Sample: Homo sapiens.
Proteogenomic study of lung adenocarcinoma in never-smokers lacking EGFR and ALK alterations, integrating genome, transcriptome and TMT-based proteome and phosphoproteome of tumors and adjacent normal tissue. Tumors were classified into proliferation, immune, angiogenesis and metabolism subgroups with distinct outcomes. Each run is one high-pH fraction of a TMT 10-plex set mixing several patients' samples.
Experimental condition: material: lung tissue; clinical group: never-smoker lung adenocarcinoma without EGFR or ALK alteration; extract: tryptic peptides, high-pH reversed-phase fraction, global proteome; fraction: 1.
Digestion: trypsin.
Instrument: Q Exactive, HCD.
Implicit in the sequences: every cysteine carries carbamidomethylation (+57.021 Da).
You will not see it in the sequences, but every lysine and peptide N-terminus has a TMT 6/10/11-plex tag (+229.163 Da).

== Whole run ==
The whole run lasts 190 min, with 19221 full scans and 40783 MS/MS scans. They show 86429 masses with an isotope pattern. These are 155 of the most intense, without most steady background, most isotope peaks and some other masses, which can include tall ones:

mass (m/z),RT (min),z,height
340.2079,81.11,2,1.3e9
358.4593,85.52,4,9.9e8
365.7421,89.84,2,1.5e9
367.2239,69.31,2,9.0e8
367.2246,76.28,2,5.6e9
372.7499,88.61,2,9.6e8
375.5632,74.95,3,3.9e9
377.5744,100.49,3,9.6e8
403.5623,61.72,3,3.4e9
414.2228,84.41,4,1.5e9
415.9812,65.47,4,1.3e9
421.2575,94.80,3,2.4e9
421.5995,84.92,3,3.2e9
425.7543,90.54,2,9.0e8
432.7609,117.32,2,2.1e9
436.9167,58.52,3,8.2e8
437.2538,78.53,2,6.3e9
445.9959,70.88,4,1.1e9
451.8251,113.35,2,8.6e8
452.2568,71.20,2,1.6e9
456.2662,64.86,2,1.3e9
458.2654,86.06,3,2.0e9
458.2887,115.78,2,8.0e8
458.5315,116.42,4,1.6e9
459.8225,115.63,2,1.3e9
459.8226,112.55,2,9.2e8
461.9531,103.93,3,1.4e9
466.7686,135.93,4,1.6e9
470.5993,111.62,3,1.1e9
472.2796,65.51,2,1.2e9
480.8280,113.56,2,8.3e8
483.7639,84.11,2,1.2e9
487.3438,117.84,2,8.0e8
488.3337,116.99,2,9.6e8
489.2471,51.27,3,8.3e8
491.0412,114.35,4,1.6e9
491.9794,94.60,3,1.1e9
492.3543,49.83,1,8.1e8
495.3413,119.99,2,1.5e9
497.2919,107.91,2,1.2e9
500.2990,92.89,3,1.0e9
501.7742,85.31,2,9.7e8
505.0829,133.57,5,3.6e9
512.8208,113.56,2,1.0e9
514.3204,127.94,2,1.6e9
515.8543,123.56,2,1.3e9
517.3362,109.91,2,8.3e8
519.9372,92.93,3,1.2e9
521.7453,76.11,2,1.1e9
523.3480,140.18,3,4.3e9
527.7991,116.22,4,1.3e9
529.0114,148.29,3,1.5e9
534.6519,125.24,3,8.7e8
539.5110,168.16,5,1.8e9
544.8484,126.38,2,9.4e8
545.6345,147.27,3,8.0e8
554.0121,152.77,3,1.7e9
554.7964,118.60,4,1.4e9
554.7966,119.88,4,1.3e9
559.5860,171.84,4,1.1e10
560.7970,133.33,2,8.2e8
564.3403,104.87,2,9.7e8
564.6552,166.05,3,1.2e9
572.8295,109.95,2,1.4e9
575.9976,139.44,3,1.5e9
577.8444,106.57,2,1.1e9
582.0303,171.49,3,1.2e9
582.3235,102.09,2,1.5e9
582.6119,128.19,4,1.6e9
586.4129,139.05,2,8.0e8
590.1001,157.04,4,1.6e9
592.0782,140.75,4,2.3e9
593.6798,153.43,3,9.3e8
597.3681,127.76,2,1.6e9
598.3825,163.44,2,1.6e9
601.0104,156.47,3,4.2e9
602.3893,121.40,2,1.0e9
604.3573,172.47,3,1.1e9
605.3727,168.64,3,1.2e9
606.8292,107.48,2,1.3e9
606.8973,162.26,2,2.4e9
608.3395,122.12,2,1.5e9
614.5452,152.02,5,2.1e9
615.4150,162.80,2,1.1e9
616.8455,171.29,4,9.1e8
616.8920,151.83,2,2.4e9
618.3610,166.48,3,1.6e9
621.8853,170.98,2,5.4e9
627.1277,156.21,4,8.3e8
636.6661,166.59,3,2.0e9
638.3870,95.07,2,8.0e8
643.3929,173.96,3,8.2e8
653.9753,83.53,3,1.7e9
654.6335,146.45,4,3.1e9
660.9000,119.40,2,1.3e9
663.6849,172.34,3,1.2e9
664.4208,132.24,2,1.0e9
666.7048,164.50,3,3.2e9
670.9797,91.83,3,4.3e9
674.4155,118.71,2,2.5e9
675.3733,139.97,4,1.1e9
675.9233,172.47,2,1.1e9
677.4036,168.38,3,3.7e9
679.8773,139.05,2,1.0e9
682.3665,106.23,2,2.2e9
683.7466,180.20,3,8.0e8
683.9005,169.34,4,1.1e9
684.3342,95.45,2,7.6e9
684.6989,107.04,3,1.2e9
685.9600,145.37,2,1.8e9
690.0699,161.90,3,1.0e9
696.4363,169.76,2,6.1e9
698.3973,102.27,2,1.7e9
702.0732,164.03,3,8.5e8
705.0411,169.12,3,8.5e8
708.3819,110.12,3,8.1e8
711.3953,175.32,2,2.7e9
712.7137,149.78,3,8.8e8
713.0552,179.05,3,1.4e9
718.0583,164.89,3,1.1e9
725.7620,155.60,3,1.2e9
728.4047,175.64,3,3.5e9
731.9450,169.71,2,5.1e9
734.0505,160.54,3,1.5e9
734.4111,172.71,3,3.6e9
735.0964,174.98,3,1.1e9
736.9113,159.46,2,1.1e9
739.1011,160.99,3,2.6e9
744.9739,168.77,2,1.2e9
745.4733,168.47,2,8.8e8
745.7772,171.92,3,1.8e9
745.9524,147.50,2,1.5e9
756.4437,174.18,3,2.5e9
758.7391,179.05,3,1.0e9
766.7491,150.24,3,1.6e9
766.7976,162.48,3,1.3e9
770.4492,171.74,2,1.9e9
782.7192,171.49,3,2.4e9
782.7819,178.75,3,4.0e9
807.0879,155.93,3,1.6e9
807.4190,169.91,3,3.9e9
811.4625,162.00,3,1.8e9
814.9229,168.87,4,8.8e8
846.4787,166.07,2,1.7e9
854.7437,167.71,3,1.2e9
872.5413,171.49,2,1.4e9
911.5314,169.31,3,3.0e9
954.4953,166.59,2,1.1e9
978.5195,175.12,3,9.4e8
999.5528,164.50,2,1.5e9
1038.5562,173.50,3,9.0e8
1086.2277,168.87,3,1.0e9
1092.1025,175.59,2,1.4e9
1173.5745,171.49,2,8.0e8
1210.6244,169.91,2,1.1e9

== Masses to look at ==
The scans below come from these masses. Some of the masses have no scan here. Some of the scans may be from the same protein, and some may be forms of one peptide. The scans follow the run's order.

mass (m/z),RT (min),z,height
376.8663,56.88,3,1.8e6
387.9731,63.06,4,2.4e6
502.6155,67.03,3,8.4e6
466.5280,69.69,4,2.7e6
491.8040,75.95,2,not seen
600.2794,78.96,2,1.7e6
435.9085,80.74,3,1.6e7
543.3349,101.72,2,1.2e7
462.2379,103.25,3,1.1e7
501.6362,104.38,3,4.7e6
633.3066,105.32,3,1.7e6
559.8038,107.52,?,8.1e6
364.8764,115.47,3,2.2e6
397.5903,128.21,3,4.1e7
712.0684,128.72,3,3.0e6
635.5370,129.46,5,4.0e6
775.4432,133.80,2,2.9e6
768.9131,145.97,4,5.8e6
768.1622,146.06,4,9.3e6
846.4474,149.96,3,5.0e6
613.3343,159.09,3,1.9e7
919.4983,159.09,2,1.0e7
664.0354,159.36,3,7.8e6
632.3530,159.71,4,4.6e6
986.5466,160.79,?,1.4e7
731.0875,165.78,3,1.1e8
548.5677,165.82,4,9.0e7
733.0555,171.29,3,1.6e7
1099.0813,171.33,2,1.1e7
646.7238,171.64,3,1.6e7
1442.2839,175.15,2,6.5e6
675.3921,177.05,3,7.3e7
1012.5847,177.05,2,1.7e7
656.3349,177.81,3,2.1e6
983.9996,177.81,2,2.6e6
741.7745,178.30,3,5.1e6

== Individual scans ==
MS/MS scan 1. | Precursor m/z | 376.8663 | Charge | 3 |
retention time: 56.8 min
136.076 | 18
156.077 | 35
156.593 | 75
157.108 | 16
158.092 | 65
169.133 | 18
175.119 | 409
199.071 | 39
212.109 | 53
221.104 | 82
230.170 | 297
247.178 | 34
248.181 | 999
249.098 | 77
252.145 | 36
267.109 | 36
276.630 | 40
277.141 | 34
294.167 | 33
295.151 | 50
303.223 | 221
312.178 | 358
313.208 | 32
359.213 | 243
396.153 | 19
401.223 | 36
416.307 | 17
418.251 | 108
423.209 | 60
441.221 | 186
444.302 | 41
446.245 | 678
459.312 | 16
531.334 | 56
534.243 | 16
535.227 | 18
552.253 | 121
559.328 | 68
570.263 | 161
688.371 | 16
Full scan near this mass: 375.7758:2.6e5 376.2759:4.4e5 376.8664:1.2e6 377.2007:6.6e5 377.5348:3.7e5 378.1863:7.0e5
Best hit: DTIEEHR
P(correct): 99%
Protein: Tryptophan--tRNA ligase, cytoplasmic (WARS1, P23381)
Annotation: 156.593 [y2 2+] | 157.108 [y1-H2O] | 158.092 [y1-NH3] | 175.119 [y1] | 212.109 [y3-H2O 2+] | 230.170 [tag ion] | 249.098 [int(EH-H2O)] | 267.109 [int(EH)] | 276.630 [y4-H2O 2+] | 294.167 [y2-H2O] | 295.151 [y2-NH3] | 312.178 [y2] | 396.153 [int(EEH)] | 418.251 [a2] | 423.209 [y3-H2O] | 441.221 [y3] | 446.245 [b2] | 531.334 [a3] | 552.253 [y4-H2O] | 559.328 [b3] | 570.263 [y4] | 688.371 [b4]

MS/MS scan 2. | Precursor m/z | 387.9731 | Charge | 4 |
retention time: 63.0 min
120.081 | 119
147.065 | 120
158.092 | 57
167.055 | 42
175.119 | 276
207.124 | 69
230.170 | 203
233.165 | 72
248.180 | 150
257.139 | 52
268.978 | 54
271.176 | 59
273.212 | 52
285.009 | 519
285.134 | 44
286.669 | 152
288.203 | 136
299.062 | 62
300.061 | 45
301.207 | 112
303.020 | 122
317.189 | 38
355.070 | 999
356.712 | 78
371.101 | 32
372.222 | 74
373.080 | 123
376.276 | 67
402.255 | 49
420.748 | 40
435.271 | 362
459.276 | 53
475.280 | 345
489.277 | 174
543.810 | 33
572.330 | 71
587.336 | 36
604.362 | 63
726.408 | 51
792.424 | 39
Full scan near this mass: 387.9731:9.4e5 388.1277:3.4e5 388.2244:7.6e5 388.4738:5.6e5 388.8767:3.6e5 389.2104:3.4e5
Best hit: ATGQRPHHFLR
P(correct): 99%
Protein: Tryptophan--tRNA ligase, cytoplasmic (WARS1, P23381)
Annotation: 120.081 [imm. F] | 158.092 [y1-NH3] | 175.119 [y1] | 230.170 [tag ion] | 271.176 [y2-NH3] | 273.212 [a1] | 286.669 [y4 2+] | 288.203 [y2] | 301.207 [b1] | 372.222 [b5 2+] | 402.255 [b2] | 420.748 [b6 2+] | 435.271 [y3] | 459.276 [b3] | 489.277 [b7 2+] | 572.330 [y4] | 587.336 [b4] | 726.408 [b5-NH3]

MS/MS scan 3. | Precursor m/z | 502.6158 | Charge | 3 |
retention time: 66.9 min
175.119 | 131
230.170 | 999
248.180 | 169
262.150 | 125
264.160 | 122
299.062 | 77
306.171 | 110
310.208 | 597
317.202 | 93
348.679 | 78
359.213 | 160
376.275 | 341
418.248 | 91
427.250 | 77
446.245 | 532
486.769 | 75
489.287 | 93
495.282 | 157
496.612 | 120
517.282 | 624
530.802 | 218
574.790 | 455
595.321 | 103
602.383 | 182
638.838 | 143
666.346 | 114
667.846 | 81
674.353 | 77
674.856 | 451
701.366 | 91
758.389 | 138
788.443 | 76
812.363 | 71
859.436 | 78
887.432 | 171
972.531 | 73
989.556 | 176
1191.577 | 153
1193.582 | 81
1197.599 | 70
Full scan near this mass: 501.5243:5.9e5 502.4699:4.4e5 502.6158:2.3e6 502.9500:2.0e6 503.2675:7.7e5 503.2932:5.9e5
Best hit: SEAPSGESRK
P(correct): 99%
Protein: Eukaryotic translation initiation factor 3 subunit C-like protein (EIF3CL, B5ME19) (or a close relative)
Annotation: 230.170 [tag ion] | 310.208 [y3 2+] | 317.202 [b1] | 376.275 [y1] | 418.248 [a2] | 446.245 [b2] | 486.769 [y7-NH3 2+] | 489.287 [a3] | 495.282 [y7 2+] | 496.612 [parent-H2O 3+] | 517.282 [b3] | 530.802 [y8 2+] | 595.321 [y9 2+] | 602.383 [y3-NH3] | 701.366 [b5] | 758.389 [b6] | 788.443 [y5-NH3] | 859.436 [a7] | 887.432 [b7] | 972.531 [y7-NH3] | 989.556 [y7]

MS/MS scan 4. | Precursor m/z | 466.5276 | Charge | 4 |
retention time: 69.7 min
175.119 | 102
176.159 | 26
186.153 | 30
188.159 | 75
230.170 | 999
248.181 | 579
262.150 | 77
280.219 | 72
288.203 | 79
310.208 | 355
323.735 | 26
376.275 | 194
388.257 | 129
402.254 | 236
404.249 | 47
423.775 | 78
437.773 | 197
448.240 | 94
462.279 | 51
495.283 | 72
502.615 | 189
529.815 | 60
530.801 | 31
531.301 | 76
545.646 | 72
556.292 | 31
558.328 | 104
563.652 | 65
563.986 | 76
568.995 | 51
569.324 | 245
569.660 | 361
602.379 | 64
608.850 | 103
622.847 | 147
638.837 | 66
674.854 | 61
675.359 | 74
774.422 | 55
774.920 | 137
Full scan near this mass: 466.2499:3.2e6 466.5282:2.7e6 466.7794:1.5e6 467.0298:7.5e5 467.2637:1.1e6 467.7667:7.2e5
Relative to scan 3, this peptide measures about 357.26 Da heavier. The peaks in common include that scan's y1, y3 2+, y7 2+ and y8 2+.
Best hit: KSEAPSGESRK
P(correct): 99%
Protein: Eukaryotic translation initiation factor 3 subunit C-like protein (EIF3CL, B5ME19) (or a close relative)
Annotation: 230.170 [tag ion] | 310.208 [y3 2+] | 376.275 [y1] | 402.254 [b3 2+] | 437.773 [b4 2+] | 495.283 [y7 2+] | 529.815 [b6 2+] | 530.801 [y8 2+] | 558.328 [b7 2+] | 602.379 [y3-NH3] | 622.847 [b8 2+] | 638.837 [y10 2+]

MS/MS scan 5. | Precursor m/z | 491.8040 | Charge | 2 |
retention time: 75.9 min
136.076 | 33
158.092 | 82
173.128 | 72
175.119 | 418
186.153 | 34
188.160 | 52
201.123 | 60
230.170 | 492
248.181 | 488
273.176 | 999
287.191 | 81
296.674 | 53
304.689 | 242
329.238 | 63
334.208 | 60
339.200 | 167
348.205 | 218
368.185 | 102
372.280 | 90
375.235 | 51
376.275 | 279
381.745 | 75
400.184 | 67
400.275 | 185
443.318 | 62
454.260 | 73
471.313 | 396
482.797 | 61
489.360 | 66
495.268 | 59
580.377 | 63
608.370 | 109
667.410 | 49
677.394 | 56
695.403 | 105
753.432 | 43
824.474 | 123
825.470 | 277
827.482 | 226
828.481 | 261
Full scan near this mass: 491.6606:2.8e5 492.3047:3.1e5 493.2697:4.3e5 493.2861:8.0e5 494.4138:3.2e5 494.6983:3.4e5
Best hit: GLAHSIR
P(correct): 98%
Protein: Glutathione S-transferase Mu 2 (GSTM2, P28161)
Annotation: 158.092 [y1-NH3] | 175.119 [y1] | 230.170 [tag ion] | 287.191 [b1] | 304.689 [b4 2+] | 339.200 [b5-H2O 2+] | 348.205 [b5 2+] | 372.280 [a2] | 375.235 [y3] | 400.275 [b2] | 443.318 [a3] | 471.313 [b3] | 482.797 [parent-H2O 2+] | 495.268 [y4-NH3] | 580.377 [a4] | 608.370 [b4] | 667.410 [a5] | 677.394 [b5-H2O] | 695.403 [b5]

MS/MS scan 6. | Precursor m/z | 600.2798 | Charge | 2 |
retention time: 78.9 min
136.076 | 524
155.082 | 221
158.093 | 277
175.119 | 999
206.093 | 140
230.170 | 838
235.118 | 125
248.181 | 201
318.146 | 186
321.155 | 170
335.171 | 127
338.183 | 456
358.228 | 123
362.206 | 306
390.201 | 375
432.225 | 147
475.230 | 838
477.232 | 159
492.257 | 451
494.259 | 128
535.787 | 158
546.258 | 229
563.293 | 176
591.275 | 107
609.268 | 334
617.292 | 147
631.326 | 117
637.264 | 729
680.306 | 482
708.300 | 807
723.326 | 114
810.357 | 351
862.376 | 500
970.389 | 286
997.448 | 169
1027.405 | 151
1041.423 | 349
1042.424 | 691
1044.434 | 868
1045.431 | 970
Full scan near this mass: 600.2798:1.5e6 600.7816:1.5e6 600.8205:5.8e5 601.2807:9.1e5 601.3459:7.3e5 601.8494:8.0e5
Best hit: CSCAPGYR
P(correct): 99%
Protein: Latent-transforming growth factor beta-binding protein 4 (LTBP4, Q8N2S1)
Annotation: 136.076 [imm. Y] | 155.082 [int(PG)] | 158.093 [y1-NH3] | 175.119 [y1] | 230.170 [tag ion] | 318.146 [int(PGY)] | 321.155 [y2-NH3] | 338.183 [y2] | 362.206 [a1] | 390.201 [b1] | 475.230 [y4-NH3] | 477.232 [b2] | 492.257 [y4] | 563.293 [y5] | 591.275 [parent-H2O 2+] | 609.268 [a3] | 637.264 [b3] | 680.306 [a4] | 708.300 [b4] | 723.326 [y6] | 810.357 [y7] | 862.376 [b6]

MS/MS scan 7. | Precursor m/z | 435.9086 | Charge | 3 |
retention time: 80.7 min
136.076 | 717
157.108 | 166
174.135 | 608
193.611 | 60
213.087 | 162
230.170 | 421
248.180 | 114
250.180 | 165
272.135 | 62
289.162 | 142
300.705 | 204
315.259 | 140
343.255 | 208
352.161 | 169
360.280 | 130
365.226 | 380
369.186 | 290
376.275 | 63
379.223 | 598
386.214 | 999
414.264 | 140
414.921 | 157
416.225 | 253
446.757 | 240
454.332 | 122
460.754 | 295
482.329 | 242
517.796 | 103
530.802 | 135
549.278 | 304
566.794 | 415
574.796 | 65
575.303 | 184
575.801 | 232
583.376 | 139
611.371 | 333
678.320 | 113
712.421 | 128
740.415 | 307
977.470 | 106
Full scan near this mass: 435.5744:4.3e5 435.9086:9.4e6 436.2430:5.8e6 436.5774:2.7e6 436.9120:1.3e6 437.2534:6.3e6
Best hit: no peptide assigned

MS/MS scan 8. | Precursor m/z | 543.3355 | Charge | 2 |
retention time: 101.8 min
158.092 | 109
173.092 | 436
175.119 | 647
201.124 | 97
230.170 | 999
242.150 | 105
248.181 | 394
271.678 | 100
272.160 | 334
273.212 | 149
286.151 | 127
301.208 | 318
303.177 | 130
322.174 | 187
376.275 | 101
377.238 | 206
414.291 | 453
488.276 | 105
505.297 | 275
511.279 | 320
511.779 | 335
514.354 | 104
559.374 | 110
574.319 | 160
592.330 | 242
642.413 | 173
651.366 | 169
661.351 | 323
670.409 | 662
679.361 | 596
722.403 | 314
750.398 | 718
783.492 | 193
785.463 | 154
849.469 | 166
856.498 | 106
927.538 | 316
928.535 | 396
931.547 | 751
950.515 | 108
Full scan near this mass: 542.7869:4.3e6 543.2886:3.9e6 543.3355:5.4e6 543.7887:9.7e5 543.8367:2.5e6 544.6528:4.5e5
Best hit: ALQQLQR
P(correct): 95%
Protein: Glutathione peroxidase 7 (GPX7, Q96SL4)
Annotation: 158.092 [y1-NH3] | 175.119 [y1] | 230.170 [tag ion] | 273.212 [a1] | 286.151 [y2-NH3] | 301.208 [b1] | 303.177 [y2] | 414.291 [b2] | 514.354 [a3] | 642.413 [a4] | 670.409 [b4] | 783.492 [b5] | 785.463 [y6]

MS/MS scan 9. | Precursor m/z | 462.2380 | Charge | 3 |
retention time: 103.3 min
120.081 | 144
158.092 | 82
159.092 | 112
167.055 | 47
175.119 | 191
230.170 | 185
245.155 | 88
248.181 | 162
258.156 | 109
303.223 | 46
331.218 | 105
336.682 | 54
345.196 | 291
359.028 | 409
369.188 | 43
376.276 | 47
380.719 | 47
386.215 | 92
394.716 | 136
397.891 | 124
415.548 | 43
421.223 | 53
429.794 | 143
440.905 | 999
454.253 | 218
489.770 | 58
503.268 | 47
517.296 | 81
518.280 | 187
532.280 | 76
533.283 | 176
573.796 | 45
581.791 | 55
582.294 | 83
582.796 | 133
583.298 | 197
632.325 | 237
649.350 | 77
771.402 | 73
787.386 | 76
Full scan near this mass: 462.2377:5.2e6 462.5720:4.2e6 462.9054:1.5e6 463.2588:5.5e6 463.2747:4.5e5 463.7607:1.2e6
Best hit: TWDRFQM(ox)R
P(correct): 99%
Protein: Small ribosomal subunit protein uS10 (RPS20, P60866)
Annotation: 120.081 [imm. F] | 158.092 [y1-NH3] | 159.092 [imm. W] | 175.119 [y1] | 230.170 [tag ion] | 258.156 [y2-CH4SO] | 303.223 [a1] | 331.218 [b1] | 386.215 [y3-CH4SO] | 394.716 [b4 2+] | 440.905 [parent-CH4SO 3+] | 517.296 [b2] | 532.280 [b6 2+] | 533.283 [y4-CH4SO] | 632.325 [b3] | 771.402 [b4-NH3]

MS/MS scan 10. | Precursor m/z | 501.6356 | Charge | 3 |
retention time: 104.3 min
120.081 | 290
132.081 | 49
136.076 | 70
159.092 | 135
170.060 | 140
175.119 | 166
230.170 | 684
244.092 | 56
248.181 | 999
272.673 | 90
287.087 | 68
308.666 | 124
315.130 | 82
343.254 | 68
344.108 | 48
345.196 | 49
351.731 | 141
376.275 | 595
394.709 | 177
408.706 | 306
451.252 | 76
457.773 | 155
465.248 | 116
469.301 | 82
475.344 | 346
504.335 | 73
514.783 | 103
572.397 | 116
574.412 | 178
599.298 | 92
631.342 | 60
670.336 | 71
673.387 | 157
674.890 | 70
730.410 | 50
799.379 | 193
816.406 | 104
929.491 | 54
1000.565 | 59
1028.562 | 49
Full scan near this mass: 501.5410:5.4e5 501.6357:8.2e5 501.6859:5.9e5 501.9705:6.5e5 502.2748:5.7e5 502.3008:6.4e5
Best hit: DRDAEIVVK
P(correct): 99%
Protein: Receptor tyrosine-protein kinase erbB-3 (ERBB3, P21860)
Annotation: 230.170 [tag ion] | 308.666 [b3 2+] | 345.196 [b1] | 376.275 [y1] | 408.706 [b5 2+] | 465.248 [b6 2+] | 475.344 [y2] | 514.783 [b7 2+] | 574.412 [y3] | 599.298 [b3-NH3] | 670.336 [b4-NH3] | 799.379 [b5-NH3] | 816.406 [b5] | 929.491 [b6] | 1000.565 [a7] | 1028.562 [b7]

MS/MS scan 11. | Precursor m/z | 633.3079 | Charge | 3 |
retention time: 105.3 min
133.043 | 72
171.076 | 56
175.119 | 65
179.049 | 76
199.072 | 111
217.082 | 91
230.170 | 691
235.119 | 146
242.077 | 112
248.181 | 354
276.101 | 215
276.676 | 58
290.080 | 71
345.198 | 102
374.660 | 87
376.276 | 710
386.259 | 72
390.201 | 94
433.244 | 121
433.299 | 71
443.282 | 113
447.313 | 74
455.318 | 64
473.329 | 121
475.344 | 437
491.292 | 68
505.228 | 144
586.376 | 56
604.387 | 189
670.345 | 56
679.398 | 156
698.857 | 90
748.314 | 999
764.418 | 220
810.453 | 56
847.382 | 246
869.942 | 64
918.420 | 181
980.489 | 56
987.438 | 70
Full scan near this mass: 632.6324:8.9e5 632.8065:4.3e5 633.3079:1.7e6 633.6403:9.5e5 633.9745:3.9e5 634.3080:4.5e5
Best hit: DCQDVASECEVK
P(correct): 99%
Protein: Thioredoxin (TXN, P10599)
Annotation: 133.043 [imm. C(cam)] | 199.072 [int(SE-H2O)] | 217.082 [int(SE)] | 230.170 [tag ion] | 290.080 [int(EC)] | 345.198 [b1] | 376.276 [y1] | 475.344 [y2] | 505.228 [b2] | 586.376 [y3-H2O] | 604.387 [y3] | 748.314 [b4] | 764.418 [y4] | 847.382 [b5] | 918.420 [b6] | 980.489 [y6] | 987.438 [b7-H2O]

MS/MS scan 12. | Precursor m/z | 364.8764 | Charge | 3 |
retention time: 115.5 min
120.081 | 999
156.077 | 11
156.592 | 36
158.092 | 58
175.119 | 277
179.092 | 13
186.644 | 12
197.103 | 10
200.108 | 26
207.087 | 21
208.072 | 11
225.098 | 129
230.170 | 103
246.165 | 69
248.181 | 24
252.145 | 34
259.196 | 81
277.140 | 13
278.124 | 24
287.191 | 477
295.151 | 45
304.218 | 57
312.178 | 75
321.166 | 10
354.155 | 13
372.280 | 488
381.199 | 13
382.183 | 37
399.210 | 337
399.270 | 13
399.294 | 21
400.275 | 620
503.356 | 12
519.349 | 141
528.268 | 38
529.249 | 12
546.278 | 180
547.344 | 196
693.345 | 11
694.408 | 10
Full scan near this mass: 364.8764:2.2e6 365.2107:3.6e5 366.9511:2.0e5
Best hit: GIFFSHR
P(correct): 99%
Protein: Tryptophan--tRNA ligase, cytoplasmic (WARS1, P23381)
Annotation: 120.081 [imm. F] | 156.592 [y2 2+] | 158.092 [y1-NH3] | 175.119 [y1] | 197.103 [int(SH-CO)] | 200.108 [y3 2+] | 207.087 [int(SH-H2O)] | 225.098 [int(SH)] | 230.170 [tag ion] | 259.196 [a1] | 287.191 [b1] | 295.151 [y2-NH3] | 312.178 [y2] | 372.280 [a2] | 381.199 [y3-H2O] | 382.183 [y3-NH3] | 399.210 [y3] | 400.275 [b2] | 519.349 [a3] | 528.268 [y4-H2O] | 529.249 [y4-NH3] | 546.278 [y4] | 547.344 [b3] | 693.345 [y5] | 694.408 [b4]

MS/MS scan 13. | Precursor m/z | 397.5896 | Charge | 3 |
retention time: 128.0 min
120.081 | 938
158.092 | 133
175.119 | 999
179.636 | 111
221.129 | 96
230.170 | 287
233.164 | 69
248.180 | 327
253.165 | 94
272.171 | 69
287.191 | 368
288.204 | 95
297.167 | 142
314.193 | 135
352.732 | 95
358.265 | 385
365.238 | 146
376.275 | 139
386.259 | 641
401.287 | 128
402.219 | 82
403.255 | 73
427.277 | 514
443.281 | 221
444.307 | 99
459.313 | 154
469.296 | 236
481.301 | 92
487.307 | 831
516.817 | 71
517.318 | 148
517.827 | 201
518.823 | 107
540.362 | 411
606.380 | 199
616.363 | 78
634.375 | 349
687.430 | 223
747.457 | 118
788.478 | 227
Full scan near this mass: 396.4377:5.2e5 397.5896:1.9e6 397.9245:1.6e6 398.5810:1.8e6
Best hit: GVTFLLRR
P(correct): 99%
Protein: Alpha-1B-glycoprotein (A1BG, P04217)
Annotation: 120.081 [imm. F] | 158.092 [y1-NH3] | 175.119 [y1] | 230.170 [tag ion] | 287.191 [b1] | 314.193 [y2-NH3] | 352.732 [y5 2+] | 358.265 [a2] | 386.259 [b2] | 403.255 [y6 2+] | 427.277 [y3-NH3] | 444.307 [y3] | 459.313 [a3] | 469.296 [b3-H2O] | 487.307 [b3] | 540.362 [y4-NH3] | 606.380 [a4] | 616.363 [b4-H2O] | 634.375 [b4] | 687.430 [y5-NH3] | 747.457 [b5] | 788.478 [y6-NH3]

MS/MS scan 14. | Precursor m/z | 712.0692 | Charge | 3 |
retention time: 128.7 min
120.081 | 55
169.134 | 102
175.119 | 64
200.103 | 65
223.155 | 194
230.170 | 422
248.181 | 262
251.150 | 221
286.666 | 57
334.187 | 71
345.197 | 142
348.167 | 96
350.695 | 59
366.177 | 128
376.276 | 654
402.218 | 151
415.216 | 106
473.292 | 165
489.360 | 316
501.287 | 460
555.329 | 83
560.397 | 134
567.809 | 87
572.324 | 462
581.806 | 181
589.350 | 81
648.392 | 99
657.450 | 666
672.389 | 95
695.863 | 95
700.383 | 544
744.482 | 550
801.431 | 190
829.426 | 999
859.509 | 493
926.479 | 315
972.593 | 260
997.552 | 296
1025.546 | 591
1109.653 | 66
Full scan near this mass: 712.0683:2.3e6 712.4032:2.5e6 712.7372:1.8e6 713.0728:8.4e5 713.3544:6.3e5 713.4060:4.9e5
Best hit: N(deam)GVAQEPVHLDSPAIK
P(correct): 99%
Protein: Alpha-1B-glycoprotein (A1BG, P04217)
Annotation: 200.103 [int(AQ)] | 223.155 [int(HL-CO)] | 230.170 [tag ion] | 251.150 [int(HL)] | 334.187 [int(PVH)] | 345.197 [b1] | 366.177 [int(HLD)] | 376.276 [y1] | 402.218 [b2] | 473.292 [a3] | 489.360 [y2] | 501.287 [b3] | 555.329 [y8 2+] | 560.397 [y3] | 572.324 [b4] | 581.806 [b9 2+] | 657.450 [y4] | 672.389 [a5] | 695.863 [b11 2+] | 700.383 [b5] | 744.482 [y5] | 801.431 [a6] | 829.426 [b6] | 859.509 [y6] | 926.479 [b7] | 972.593 [y7] | 997.552 [a8] | 1025.546 [b8] | 1109.653 [y8]

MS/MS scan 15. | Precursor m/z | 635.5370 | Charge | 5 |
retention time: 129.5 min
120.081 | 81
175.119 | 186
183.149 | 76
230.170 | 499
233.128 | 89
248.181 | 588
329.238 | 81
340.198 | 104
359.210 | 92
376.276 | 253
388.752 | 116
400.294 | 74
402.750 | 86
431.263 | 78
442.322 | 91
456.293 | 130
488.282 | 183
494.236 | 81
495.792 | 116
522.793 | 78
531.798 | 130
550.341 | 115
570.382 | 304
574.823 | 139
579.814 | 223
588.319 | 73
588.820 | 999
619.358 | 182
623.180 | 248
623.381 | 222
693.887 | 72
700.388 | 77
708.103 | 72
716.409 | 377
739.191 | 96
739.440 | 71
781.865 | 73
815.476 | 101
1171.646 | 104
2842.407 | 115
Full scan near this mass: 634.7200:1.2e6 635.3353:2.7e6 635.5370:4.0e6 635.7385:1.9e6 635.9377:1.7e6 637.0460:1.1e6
Best hit: VIQPHGGGSNPLEGTQHLQDVPYVM(ox)VR
P(correct): 90%
Protein: Desmoglein-2 (DSG2, Q14126)
Annotation: 175.119 [y1] | 230.170 [tag ion] | 329.238 [b1] | 402.750 [b5 2+] | 431.263 [b6 2+] | 442.322 [b2] | 456.293 [y4-CH4SO] | 488.282 [b8 2+] | 494.236 [int(HLQD)] | 522.793 [b9-H2O 2+] | 531.798 [b9 2+] | 570.382 [b3] | 579.814 [b10-H2O 2+] | 588.820 [b10 2+] | 619.358 [y5-CH4SO] | 693.887 [b12 2+] | 716.409 [y6-CH4SO] | 815.476 [y7-CH4SO] | 1171.646 [y10-CH4SO]

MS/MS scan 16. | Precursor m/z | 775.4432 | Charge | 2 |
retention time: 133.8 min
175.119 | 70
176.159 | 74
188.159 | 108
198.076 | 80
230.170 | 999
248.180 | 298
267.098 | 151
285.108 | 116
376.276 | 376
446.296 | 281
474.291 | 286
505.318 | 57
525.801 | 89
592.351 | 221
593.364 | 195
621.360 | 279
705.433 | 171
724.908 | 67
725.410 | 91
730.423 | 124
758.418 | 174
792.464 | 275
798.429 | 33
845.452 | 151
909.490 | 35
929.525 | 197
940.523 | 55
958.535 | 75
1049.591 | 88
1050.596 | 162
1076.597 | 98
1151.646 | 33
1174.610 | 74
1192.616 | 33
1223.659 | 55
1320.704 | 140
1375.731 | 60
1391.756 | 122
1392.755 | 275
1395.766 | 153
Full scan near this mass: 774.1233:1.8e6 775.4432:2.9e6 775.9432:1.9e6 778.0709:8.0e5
Best hit: PFFHSLSEK
P(correct): 99%
Protein: Thioredoxin (TXN, P10599)
Annotation: 230.170 [tag ion] | 376.276 [y1] | 446.296 [a2] | 474.291 [b2] | 505.318 [y2] | 592.351 [y3] | 593.364 [a3] | 621.360 [b3] | 705.433 [y4] | 730.423 [a4] | 758.418 [b4] | 792.464 [y5] | 845.452 [b5] | 929.525 [y6] | 940.523 [b6-H2O] | 958.535 [b6] | 1076.597 [y7] | 1174.610 [b8] | 1223.659 [y8]

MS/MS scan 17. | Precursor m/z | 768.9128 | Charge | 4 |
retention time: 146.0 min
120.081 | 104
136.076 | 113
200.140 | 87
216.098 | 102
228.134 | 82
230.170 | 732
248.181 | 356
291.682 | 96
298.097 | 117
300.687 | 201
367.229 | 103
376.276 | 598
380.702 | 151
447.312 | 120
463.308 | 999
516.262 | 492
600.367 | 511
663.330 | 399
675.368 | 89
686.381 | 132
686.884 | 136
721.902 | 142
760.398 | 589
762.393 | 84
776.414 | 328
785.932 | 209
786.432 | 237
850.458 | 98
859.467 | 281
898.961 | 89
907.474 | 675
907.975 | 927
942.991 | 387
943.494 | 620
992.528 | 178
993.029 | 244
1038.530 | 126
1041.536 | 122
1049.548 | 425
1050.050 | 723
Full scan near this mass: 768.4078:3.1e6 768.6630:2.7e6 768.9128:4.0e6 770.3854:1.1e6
Best hit: NGDFLPTRLQAQQDAVNIVCHSK isolated at M+3
P(correct): 85%
Alternatives: NGDFLPTRLQAQQDAVN(deam)IVCHSK isolated at M+2 [10%]
Deamidation and a 13C precursor both add about 1 Da.
Protein: 26S proteasome non-ATPase regulatory subunit 4 (PSMD4, P55036)
Annotation (top candidate): 120.081 [imm. F] | 200.140 [int(NI-CO)] | 228.134 [int(NI)] | 230.170 [tag ion] | 291.682 [y3-H2O 2+] | 298.097 [int(CH)] | 300.687 [y3 2+] | 376.276 [y1] | 380.702 [y4 2+] | 463.308 [y2] | 516.262 [b3] | 600.367 [y3] | 663.330 [b4] | 686.381 [b10 2+] | 686.884 [b10 2+ 13C] | 721.902 [b11 2+] | 760.398 [y4] | 776.414 [b5] | 785.932 [b12 2+] | 786.432 [b12 2+ 13C] | 859.467 [y5] | 898.961 [b14-NH3 2+] | 907.474 [b14 2+] | 907.975 [b14 2+ 13C] | 942.991 [b15 2+] | 943.494 [b15 2+ 13C] | 992.528 [b16 2+] | 993.029 [b16 2+ 13C] | 1049.548 [b17 2+] | 1050.050 [b17 2+ 13C]

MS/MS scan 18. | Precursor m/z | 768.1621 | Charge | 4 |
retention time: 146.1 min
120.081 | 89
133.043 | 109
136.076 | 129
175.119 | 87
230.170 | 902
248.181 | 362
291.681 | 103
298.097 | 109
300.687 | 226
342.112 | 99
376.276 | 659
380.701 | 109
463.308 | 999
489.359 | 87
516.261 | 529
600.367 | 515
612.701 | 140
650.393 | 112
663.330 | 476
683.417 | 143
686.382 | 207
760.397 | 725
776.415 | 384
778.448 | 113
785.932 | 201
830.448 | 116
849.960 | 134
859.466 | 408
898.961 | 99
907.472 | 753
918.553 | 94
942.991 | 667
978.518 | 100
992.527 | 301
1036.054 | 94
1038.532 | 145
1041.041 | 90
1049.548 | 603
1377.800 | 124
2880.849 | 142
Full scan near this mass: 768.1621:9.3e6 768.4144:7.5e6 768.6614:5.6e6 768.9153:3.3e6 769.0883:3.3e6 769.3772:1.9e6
Best hit: NGDFLPTRLQAQQDAVNIVCHSK
P(correct): 99%
Protein: 26S proteasome non-ATPase regulatory subunit 4 (PSMD4, P55036)
Annotation: 120.081 [imm. F] | 133.043 [imm. C(cam)] | 230.170 [tag ion] | 291.681 [y3-H2O 2+] | 298.097 [int(CH)] | 300.687 [y3 2+] | 376.276 [y1] | 380.701 [y4 2+] | 463.308 [y2] | 516.261 [b3] | 600.367 [y3] | 663.330 [b4] | 686.382 [b10 2+] | 760.397 [y4] | 776.415 [b5] | 785.932 [b12 2+] | 849.960 [b13 2+] | 859.466 [y5] | 898.961 [b14-NH3 2+] | 907.472 [b14 2+] | 942.991 [b15 2+] | 992.527 [b16 2+] | 1041.041 [b17-NH3 2+] | 1049.548 [b17 2+]

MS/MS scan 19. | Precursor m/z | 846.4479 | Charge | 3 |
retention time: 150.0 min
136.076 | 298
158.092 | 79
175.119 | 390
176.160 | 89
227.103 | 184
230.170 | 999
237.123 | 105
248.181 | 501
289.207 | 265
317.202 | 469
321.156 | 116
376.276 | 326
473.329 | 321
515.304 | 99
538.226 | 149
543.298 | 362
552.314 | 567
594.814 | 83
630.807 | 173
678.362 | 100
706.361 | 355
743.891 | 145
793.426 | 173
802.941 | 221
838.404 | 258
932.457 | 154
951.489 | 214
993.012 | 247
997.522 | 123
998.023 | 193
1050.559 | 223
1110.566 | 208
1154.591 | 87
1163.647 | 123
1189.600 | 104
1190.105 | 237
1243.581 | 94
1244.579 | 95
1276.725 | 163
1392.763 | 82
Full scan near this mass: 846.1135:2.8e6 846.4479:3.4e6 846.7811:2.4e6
Best hit: SPEYPEGRDIIVIGNDITYR isolated at M+1
P(correct): 99%
Protein: Acetyl-CoA carboxylase 1 (ACACA, Q13085)
Annotation: 136.076 [imm. Y] | 158.092 [y1-NH3] | 175.119 [y1] | 227.103 [int(PE)] | 230.170 [tag ion] | 289.207 [a1] | 317.202 [b1] | 321.156 [y2-NH3] | 515.304 [a3] | 543.298 [b3] | 552.314 [y4] | 630.807 [b9 2+] | 678.362 [a4] | 706.361 [b4] | 743.891 [b11 2+] | 793.426 [b12 2+] | 802.941 [y14 2+] | 838.404 [y7] | 932.457 [b6] | 951.489 [y8] | 993.012 [b16 2+] | 997.522 [y17 2+] | 998.023 [y17 2+ 13C] | 1050.559 [y9] | 1110.566 [y19 2+] | 1163.647 [y10] | 1243.581 [b9-NH3] | 1244.579 [b9-NH3 13C] | 1276.725 [y11]

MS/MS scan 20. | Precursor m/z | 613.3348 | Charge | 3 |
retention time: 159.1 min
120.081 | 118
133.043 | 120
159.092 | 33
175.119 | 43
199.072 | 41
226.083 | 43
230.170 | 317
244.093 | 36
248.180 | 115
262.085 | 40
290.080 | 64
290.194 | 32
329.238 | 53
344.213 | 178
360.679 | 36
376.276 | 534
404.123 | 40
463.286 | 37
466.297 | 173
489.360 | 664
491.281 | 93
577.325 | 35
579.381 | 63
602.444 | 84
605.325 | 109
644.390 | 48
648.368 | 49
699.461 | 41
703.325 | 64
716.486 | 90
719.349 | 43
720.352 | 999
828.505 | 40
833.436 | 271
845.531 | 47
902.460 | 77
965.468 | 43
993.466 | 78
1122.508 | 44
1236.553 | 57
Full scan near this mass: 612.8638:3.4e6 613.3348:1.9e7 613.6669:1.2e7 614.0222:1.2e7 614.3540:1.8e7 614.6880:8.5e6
Best hit: NFNDLCENLLK
P(correct): 99%
Protein: C2 domain-containing protein 5 (C2CD5, Q86YS7)
Annotation: 120.081 [imm. F] | 133.043 [imm. C(cam)] | 226.083 [int(EN-H2O)] | 230.170 [tag ion] | 244.093 [int(EN)] | 262.085 [int(CE-CO)] | 290.080 [int(CE)] | 344.213 [b1] | 376.276 [y1] | 404.123 [int(CEN)] | 463.286 [a2] | 489.360 [y2] | 491.281 [b2] | 577.325 [a3] | 602.444 [y3] | 605.325 [b3] | 699.461 [y4-NH3] | 703.325 [b4-NH3] | 716.486 [y4] | 720.352 [b4] | 828.505 [y5-NH3] | 833.436 [b5] | 845.531 [y5] | 965.468 [a6] | 993.466 [b6] | 1122.508 [b7] | 1236.553 [b8]

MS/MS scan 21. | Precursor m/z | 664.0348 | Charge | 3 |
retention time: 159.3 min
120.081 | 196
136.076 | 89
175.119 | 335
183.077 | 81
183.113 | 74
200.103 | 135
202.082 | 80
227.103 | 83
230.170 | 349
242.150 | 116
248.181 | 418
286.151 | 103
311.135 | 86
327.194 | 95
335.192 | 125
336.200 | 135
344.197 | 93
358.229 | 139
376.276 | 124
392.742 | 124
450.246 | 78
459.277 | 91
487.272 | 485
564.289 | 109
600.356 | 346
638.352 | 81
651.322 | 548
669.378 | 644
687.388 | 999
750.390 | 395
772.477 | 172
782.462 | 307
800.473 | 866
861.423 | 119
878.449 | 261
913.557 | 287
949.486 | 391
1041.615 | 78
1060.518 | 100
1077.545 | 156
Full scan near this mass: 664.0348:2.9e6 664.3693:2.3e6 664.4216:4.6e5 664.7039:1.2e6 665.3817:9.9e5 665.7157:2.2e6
Best hit: QEISLLQAQVSNFQR
P(correct): 99%
Protein: Endosome-associated-trafficking regulator 1 (ENTR1, Q96C92)
Annotation: 120.081 [imm. F] | 175.119 [y1] | 200.103 [int(QA)] | 202.082 [int(SN)] | 230.170 [tag ion] | 242.150 [int(LQ)] | 286.151 [y2-NH3] | 358.229 [b1] | 450.246 [y3] | 459.277 [a2] | 487.272 [b2] | 564.289 [y4] | 600.356 [b3] | 651.322 [y5] | 669.378 [b4-H2O] | 687.388 [b4] | 750.390 [y6] | 772.477 [a5] | 782.462 [b5-H2O] | 800.473 [b5] | 861.423 [y7-NH3] | 878.449 [y7] | 913.557 [b6] | 949.486 [y8] | 1041.615 [b7] | 1060.518 [y9-NH3] | 1077.545 [y9]

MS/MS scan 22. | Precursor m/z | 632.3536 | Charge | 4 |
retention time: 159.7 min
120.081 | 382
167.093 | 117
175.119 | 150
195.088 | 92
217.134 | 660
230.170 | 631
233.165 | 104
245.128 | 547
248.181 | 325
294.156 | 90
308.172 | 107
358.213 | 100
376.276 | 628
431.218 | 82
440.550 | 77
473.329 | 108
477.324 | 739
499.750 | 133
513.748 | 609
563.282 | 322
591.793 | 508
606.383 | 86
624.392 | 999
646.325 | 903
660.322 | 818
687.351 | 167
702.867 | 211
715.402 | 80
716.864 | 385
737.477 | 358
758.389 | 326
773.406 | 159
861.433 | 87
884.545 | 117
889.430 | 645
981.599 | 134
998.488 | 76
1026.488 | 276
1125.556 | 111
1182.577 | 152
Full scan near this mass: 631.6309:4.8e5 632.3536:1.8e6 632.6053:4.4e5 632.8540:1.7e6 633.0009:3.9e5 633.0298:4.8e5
Best hit: GPSSEAMHVGHLIPFIFTK
P(correct): 99%
Protein: Tryptophan--tRNA ligase, cytoplasmic (WARS1, P23381)
Annotation: 120.081 [imm. F] | 167.093 [int(GH-CO)] | 195.088 [int(GH)] | 217.134 [int(PF-CO)] | 230.170 [tag ion] | 245.128 [int(PF)] | 294.156 [int(HVG)] | 308.172 [int(GHL)] | 358.213 [int(IPF)] | 376.276 [y1] | 431.218 [int(HVGH)] | 440.550 [b11 3+] | 477.324 [y2] | 513.748 [b8 2+] | 563.282 [b9 2+] | 591.793 [b10 2+] | 606.383 [y3-H2O] | 624.392 [y3] | 660.322 [b11 2+] | 687.351 [b5] | 716.864 [b12 2+] | 737.477 [y4] | 758.389 [b6] | 773.406 [b13 2+] | 861.433 [a7] | 884.545 [y5] | 889.430 [b7] | 981.599 [y6] | 998.488 [a8] | 1026.488 [b8] | 1125.556 [b9] | 1182.577 [b10]

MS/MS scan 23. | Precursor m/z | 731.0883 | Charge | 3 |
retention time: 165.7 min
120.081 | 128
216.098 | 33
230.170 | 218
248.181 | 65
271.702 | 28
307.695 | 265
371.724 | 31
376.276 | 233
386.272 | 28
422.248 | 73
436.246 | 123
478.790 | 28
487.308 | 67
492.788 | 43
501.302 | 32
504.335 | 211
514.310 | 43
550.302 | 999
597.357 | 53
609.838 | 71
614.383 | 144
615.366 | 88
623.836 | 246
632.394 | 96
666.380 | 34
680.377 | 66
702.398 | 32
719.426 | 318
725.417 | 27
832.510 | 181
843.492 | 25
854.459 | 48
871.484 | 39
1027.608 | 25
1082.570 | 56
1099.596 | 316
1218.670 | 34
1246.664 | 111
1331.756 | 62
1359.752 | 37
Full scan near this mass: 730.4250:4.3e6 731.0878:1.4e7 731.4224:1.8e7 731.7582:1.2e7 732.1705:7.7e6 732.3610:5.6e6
Best hit: RLDQELDFILSQQK
P(correct): 99%
Protein: Nuclear pore glycoprotein p62 (NUP62, P37198)
Annotation: 120.081 [imm. F] | 216.098 [int(SQ)] | 230.170 [tag ion] | 307.695 [b3 2+] | 371.724 [b4 2+] | 376.276 [y1] | 386.272 [b1] | 436.246 [b5 2+] | 487.308 [y2-NH3] | 492.788 [b6 2+] | 504.335 [y2] | 550.302 [b7 2+] | 597.357 [b3-NH3] | 614.383 [b3] | 615.366 [y3-NH3] | 623.836 [b8 2+] | 632.394 [y3] | 680.377 [b9 2+] | 702.398 [y4-NH3] | 719.426 [y4] | 725.417 [y10 2+] | 832.510 [y5] | 843.492 [a5] | 854.459 [b5-NH3] | 871.484 [b5] | 1082.570 [b7-NH3] | 1099.596 [b7] | 1218.670 [a8] | 1246.664 [b8] | 1331.756 [a9] | 1359.752 [b9]

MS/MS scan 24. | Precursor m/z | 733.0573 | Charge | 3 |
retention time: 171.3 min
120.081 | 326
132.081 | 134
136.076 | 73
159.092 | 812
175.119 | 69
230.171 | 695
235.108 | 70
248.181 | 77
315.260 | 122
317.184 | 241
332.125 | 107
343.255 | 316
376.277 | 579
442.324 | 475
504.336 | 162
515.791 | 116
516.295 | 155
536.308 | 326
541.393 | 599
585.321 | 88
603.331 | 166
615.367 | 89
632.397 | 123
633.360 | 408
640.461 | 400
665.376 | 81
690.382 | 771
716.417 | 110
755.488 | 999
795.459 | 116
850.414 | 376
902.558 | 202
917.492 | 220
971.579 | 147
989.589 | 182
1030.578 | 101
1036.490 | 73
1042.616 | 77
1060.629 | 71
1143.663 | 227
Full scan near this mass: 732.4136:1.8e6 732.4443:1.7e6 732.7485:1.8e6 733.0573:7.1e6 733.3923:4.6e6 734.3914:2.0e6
Best hit: LVVVDFSATWCGPCK
P(correct): 99%
Protein: Thioredoxin (TXN, P10599)
Annotation: 120.081 [imm. F] | 159.092 [imm. W] | 230.171 [tag ion] | 235.108 [int(FS)] | 315.260 [a1] | 317.184 [y3 2+] | 343.255 [b1] | 376.277 [y1] | 442.324 [b2] | 536.308 [y2] | 541.393 [b3] | 633.360 [y3] | 640.461 [b4] | 690.382 [y4] | 755.488 [b5] | 850.414 [y5] | 902.558 [b6] | 971.579 [b7-H2O] | 989.589 [b7] | 1036.490 [y6] | 1042.616 [b8-H2O] | 1060.629 [b8] | 1143.663 [b9-H2O]

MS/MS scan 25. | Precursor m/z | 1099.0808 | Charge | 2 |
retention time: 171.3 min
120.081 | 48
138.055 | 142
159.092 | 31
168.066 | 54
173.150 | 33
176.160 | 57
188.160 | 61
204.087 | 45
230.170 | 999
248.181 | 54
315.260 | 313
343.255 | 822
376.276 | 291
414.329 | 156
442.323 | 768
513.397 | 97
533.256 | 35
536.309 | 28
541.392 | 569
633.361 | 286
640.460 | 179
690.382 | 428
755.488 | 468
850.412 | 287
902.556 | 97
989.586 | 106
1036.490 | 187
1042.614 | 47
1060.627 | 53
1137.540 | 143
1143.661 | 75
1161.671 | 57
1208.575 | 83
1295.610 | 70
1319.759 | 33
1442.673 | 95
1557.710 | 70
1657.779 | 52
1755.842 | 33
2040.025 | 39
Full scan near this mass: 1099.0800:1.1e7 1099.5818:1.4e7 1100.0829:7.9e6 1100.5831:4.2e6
The same neutral mass as scan 24, in a different charge state and at about the same time. The peaks in common include scan 24's b7, b8, y1, y2, y3, y4, y5 and y6.
Best hit: LVVVDFSATWCGPCK
P(correct): 99%
Protein: Thioredoxin (TXN, P10599)
Annotation: 120.081 [imm. F] | 159.092 [imm. W] | 230.170 [tag ion] | 315.260 [a1] | 343.255 [b1] | 376.276 [y1] | 414.329 [a2] | 442.323 [b2] | 513.397 [a3] | 536.309 [y2] | 541.392 [b3] | 633.361 [y3] | 640.460 [b4] | 690.382 [y4] | 755.488 [b5] | 850.412 [y5] | 902.556 [b6] | 989.586 [b7] | 1036.490 [y6] | 1042.614 [b8-H2O] | 1060.627 [b8] | 1137.540 [y7] | 1143.661 [b9-H2O] | 1161.671 [b9] | 1208.575 [y8] | 1295.610 [y9] | 1442.673 [y10] | 1557.710 [y11] | 1755.842 [y13]

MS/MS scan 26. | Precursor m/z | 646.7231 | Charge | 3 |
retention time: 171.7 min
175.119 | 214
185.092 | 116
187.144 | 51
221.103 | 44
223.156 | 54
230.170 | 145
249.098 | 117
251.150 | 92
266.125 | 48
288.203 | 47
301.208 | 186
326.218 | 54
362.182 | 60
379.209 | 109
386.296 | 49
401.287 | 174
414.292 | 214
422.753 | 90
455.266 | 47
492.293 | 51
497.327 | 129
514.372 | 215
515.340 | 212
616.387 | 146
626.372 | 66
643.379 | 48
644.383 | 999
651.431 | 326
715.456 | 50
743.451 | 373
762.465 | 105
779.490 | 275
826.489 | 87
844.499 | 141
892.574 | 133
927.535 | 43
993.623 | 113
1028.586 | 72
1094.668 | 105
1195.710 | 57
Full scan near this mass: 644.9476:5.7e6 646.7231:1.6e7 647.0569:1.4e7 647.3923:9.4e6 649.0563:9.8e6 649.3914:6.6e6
Best hit: AITEVTTTLQHILIR
P(correct): 99%
Protein: FERM, ARHGEF and pleckstrin domain-containing protein 2 (FARP2, O94887)
Annotation: 175.119 [y1] | 223.156 [int(HI-CO)] | 230.170 [tag ion] | 251.150 [int(HI)] | 266.125 [int(QH)] | 288.203 [y2] | 301.208 [b1] | 326.218 [y5 2+] | 379.209 [int(LQH)] | 386.296 [a2] | 401.287 [y3] | 414.292 [b2] | 492.293 [int(LQHI)] | 497.327 [b3-H2O] | 514.372 [y4] | 515.340 [b3] | 616.387 [a4] | 626.372 [b4-H2O] | 644.383 [b4] | 651.431 [y5] | 715.456 [a5] | 743.451 [b5] | 762.465 [y6-NH3] | 779.490 [y6] | 826.489 [b6-H2O] | 844.499 [b6] | 892.574 [y7] | 927.535 [b7-H2O] | 993.623 [y8] | 1028.586 [b8-H2O] | 1094.668 [y9] | 1195.710 [y10]

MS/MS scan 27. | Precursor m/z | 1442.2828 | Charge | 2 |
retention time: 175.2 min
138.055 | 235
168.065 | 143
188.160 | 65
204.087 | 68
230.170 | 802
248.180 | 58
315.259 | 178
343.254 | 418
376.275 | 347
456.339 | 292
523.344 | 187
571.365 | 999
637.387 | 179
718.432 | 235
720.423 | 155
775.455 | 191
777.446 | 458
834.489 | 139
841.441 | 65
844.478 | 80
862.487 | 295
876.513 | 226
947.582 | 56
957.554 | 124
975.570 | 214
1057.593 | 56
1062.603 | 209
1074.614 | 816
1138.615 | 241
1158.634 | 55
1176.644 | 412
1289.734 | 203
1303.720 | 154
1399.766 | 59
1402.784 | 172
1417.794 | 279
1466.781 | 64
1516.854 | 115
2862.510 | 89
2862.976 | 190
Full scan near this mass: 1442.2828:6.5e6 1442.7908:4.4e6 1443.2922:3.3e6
Best hit: LLDFGSLSNLQVTQPTVGM(ox)NFK
P(correct): 99%
Protein: Small ribosomal subunit protein eS17 (RPS17, P08708)
Annotation: 230.170 [tag ion] | 315.259 [a1] | 343.254 [b1] | 376.275 [y1] | 456.339 [b2] | 523.344 [y2] | 571.365 [b3] | 637.387 [y3] | 718.432 [b4] | 720.423 [y4-CH4SO] | 775.455 [b5] | 777.446 [y5-CH4SO] | 834.489 [a6] | 841.441 [y5] | 844.478 [b6-H2O] | 862.487 [b6] | 876.513 [y6-CH4SO] | 947.582 [a7] | 957.554 [b7-H2O] | 975.570 [b7] | 1062.603 [b8] | 1074.614 [y8-CH4SO] | 1138.615 [y8] | 1158.634 [b9-H2O] | 1176.644 [b9] | 1289.734 [b10] | 1303.720 [y10-CH4SO] | 1399.766 [b11-H2O] | 1402.784 [y11-CH4SO] | 1417.794 [b11] | 1466.781 [y11] | 1516.854 [b12]

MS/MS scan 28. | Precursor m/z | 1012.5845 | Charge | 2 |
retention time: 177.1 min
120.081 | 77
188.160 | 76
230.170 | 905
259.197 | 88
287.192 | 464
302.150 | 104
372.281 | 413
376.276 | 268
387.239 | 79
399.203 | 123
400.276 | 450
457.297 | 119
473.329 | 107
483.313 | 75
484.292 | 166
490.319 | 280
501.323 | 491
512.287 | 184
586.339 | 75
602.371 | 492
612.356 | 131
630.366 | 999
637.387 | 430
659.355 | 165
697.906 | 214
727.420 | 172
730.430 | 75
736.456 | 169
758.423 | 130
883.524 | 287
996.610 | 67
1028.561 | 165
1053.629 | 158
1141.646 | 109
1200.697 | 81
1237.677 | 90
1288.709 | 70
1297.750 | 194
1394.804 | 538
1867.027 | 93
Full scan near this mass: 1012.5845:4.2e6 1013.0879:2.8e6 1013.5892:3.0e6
Best hit: GITEPPFGIFVFNK
P(correct): 99%
Protein: Desmoglein-2 (DSG2, Q14126)
Annotation: 120.081 [imm. F] | 230.170 [tag ion] | 259.197 [a1] | 287.192 [b1] | 302.150 [int(PFG)] | 372.281 [a2] | 376.276 [y1] | 399.203 [int(PPFG)] | 400.276 [b2] | 473.329 [a3] | 483.313 [b3-H2O] | 490.319 [y2] | 501.323 [b3] | 512.287 [int(PPFGI)] | 602.371 [a4] | 612.356 [b4-H2O] | 630.366 [b4] | 637.387 [y3] | 659.355 [int(PPFGIF)] | 697.906 [y10 2+] | 727.420 [b5] | 736.456 [y4] | 883.524 [y5] | 996.610 [y6] | 1028.561 [b8] | 1053.629 [y7] | 1141.646 [b9] | 1200.697 [y8] | 1288.709 [b10] | 1297.750 [y9] | 1394.804 [y10]

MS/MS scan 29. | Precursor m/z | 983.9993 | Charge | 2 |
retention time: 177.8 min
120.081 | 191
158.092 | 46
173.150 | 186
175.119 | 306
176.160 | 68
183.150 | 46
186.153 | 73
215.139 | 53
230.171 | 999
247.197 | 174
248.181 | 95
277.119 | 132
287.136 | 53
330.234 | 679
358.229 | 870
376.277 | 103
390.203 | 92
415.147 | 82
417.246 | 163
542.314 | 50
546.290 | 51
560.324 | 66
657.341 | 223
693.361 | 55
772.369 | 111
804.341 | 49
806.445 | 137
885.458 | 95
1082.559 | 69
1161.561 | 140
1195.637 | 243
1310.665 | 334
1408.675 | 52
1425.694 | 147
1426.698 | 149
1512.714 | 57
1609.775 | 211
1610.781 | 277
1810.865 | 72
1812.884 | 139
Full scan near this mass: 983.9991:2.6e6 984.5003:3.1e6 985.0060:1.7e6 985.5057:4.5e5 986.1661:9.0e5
Best hit: QPSN(deam)DLFEIFEIER
P(correct): 99%
Protein: Nephronectin (NPNT, Q6UXI9)
Annotation: 120.081 [imm. F] | 158.092 [y1-NH3] | 175.119 [y1] | 230.171 [tag ion] | 277.119 [int(FE)] | 287.136 [y2-NH3] | 330.234 [a1] | 358.229 [b1] | 390.203 [int(LFE)] | 415.147 [int(PSN(deam)D)] | 417.246 [y3] | 542.314 [b3] | 546.290 [y4] | 657.341 [b4] | 693.361 [y5] | 772.369 [b5] | 806.445 [y6] | 885.458 [b6] | 1082.559 [y8] | 1161.561 [b8] | 1195.637 [y9] | 1310.665 [y10] | 1408.675 [y11-NH3] | 1425.694 [y11] | 1426.698 [y11 13C] | 1512.714 [y12] | 1609.775 [y13] | 1610.781 [y13 13C]

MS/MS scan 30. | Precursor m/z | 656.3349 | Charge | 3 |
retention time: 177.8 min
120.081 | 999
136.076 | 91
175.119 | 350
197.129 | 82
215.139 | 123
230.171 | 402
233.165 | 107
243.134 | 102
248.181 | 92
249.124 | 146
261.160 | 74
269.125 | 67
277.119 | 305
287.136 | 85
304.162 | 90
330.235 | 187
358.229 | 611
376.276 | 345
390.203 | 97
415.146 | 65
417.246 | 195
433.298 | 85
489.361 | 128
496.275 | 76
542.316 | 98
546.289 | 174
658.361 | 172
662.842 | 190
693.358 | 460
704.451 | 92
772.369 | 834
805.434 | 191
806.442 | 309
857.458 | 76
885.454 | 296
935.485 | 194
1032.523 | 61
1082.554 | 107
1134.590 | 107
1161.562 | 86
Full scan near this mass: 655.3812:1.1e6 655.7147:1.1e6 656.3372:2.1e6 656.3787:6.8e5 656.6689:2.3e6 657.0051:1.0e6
The same neutral mass as scan 29, in a different charge state and at about the same time. The peaks in common include that scan's b6, b8, y1, y3, y4, y5, y6 and y8.
Best hit: QPSN(deam)DLFEIFEIER
P(correct): 95%
Protein: Nephronectin (NPNT, Q6UXI9)
Annotation: 120.081 [imm. F] | 175.119 [y1] | 215.139 [int(EI-CO)] | 230.171 [tag ion] | 233.165 [int(LF-CO)] | 243.134 [int(EI)] | 249.124 [int(FE-CO)] | 261.160 [int(LF)] | 277.119 [int(FE)] | 287.136 [y2-NH3] | 304.162 [y2] | 330.235 [a1] | 358.229 [b1] | 390.203 [int(LFE)] | 415.146 [int(PSN(deam)D)] | 417.246 [y3] | 542.316 [b3] | 546.289 [y4] | 693.358 [y5] | 772.369 [b5] | 806.442 [y6] | 857.458 [a6] | 885.454 [b6] | 935.485 [y7] | 1032.523 [b7] | 1082.554 [y8] | 1161.562 [b8]

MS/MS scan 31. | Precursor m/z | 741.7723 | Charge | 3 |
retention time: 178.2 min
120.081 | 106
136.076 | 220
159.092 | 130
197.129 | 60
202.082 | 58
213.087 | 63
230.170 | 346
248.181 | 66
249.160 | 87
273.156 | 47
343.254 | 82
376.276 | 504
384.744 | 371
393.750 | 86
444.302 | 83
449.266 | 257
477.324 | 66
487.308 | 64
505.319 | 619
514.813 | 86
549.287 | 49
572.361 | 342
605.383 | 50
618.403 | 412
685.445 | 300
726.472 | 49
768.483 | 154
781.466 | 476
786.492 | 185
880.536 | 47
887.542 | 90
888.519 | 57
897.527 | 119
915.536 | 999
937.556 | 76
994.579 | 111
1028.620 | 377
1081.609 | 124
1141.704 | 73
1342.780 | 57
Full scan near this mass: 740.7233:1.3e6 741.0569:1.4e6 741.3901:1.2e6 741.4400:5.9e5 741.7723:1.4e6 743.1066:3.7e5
Best hit: LTQLTEILSGGVYIEK isolated at M+1
P(correct): 99%
Protein: Receptor tyrosine-protein kinase erbB-3 (ERBB3, P21860)
Annotation: 136.076 [imm. Y] | 202.082 [int(SGG)] | 230.170 [tag ion] | 343.254 [b1] | 376.276 [y1] | 444.302 [b2] | 487.308 [y2-H2O] | 505.319 [y2] | 572.361 [b3] | 618.403 [y3] | 685.445 [b4] | 768.483 [b5-H2O] | 781.466 [y4] | 786.492 [b5] | 880.536 [y5] | 887.542 [a6] | 897.527 [b6-H2O] | 915.536 [b6] | 937.556 [y6] | 994.579 [y7] | 1028.620 [b7] | 1081.609 [y8] | 1141.704 [b8] | 1342.780 [b11]

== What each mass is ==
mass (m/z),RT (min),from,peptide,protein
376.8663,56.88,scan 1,DTIEEHR,WARS1
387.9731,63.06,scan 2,ATGQRPHHFLR,WARS1
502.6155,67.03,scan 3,SEAPSGESRK,EIF3CL (or a close relative)
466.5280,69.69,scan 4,KSEAPSGESRK,EIF3CL (or a close relative)
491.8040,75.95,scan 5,GLAHSIR,GSTM2
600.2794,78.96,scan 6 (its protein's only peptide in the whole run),CSCAPGYR,LTBP4 (rests on one peptide)
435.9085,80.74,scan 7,no label,-
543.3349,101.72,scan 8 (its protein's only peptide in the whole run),ALQQLQR,GPX7 (rests on one peptide)
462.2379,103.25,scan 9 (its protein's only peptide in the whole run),TWDRFQM(ox)R,RPS20 (rests on one peptide)
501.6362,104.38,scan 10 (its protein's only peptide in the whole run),DRDAEIVVK,ERBB3 (rests on one peptide)
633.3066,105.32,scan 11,DCQDVASECEVK,TXN
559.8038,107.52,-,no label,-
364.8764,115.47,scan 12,GIFFSHR,WARS1
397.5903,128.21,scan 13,GVTFLLRR,A1BG
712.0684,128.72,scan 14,N(deam)GVAQEPVHLDSPAIK,A1BG
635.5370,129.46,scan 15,VIQPHGGGSNPLEGTQHLQDVPYVM(ox)VR,DSG2
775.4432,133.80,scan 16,PFFHSLSEK,TXN
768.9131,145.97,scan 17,NGDFLPTRLQAQQDAVNIVCHSK isolated at M+3,PSMD4
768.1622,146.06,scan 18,NGDFLPTRLQAQQDAVNIVCHSK,PSMD4
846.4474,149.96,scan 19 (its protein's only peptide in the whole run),SPEYPEGRDIIVIGNDITYR isolated at M+1,ACACA (rests on one peptide)
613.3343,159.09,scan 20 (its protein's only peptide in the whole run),NFNDLCENLLK,C2CD5 (rests on one peptide)
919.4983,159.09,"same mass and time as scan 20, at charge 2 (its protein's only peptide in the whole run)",NFNDLCENLLK,C2CD5 (rests on one peptide)
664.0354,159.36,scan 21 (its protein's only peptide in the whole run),QEISLLQAQVSNFQR,ENTR1 (rests on one peptide)
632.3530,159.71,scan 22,GPSSEAMHVGHLIPFIFTK,WARS1
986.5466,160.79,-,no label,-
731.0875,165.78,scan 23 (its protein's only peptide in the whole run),RLDQELDFILSQQK,NUP62 (rests on one peptide)
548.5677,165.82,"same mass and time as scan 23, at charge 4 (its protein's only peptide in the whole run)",RLDQELDFILSQQK,NUP62 (rests on one peptide)
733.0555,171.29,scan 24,LVVVDFSATWCGPCK,TXN
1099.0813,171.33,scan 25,LVVVDFSATWCGPCK,TXN
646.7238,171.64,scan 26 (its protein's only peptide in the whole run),AITEVTTTLQHILIR,FARP2 (rests on one peptide)
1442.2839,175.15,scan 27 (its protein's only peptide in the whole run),LLDFGSLSNLQVTQPTVGM(ox)NFK,RPS17 (rests on one peptide)
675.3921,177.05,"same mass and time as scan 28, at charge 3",GITEPPFGIFVFNK,DSG2
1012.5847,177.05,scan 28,GITEPPFGIFVFNK,DSG2
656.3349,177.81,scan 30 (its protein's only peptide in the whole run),QPSN(deam)DLFEIFEIER,NPNT (rests on one peptide)
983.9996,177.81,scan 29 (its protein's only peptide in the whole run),QPSN(deam)DLFEIFEIER,NPNT (rests on one peptide)
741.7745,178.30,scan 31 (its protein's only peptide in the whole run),LTQLTEILSGGVYIEK isolated at M+1,ERBB3 (rests on one peptide)

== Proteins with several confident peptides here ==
- Scans 1, 2, 12 and 22: 4 peptides of Tryptophan--tRNA ligase, cytoplasmic (WARS1, P23381). These scans cover residues 123-133, 135-141, 163-181 and 382-388 of its 471 residues.
- Scans 3 and 4: 2 peptides of Eukaryotic translation initiation factor 3 subunit C-like protein (EIF3CL, B5ME19). These scans cover residues 200-210 of its 914 residues. Each could also come from a close relative.
- Scans 10 and 31: 2 peptides of Receptor tyrosine-protein kinase erbB-3 (ERBB3, P21860). These scans cover residues 136-151 and 169-177 of its 1342 residues.
- Scans 11, 16, 24 and 25: 3 peptides of Thioredoxin (TXN, P10599). These scans cover residues 22-36, 40-48 and 61-72 of its 105 residues.
- Scans 13 and 14: 2 peptides of Alpha-1B-glycoprotein (A1BG, P04217). These scans cover residues 63-78 and 145-152 of its 495 residues.
- Scans 15 and 28: 2 peptides of Desmoglein-2 (DSG2, Q14126). These scans cover residues 93-106 and 991-1017 of its 1118 residues.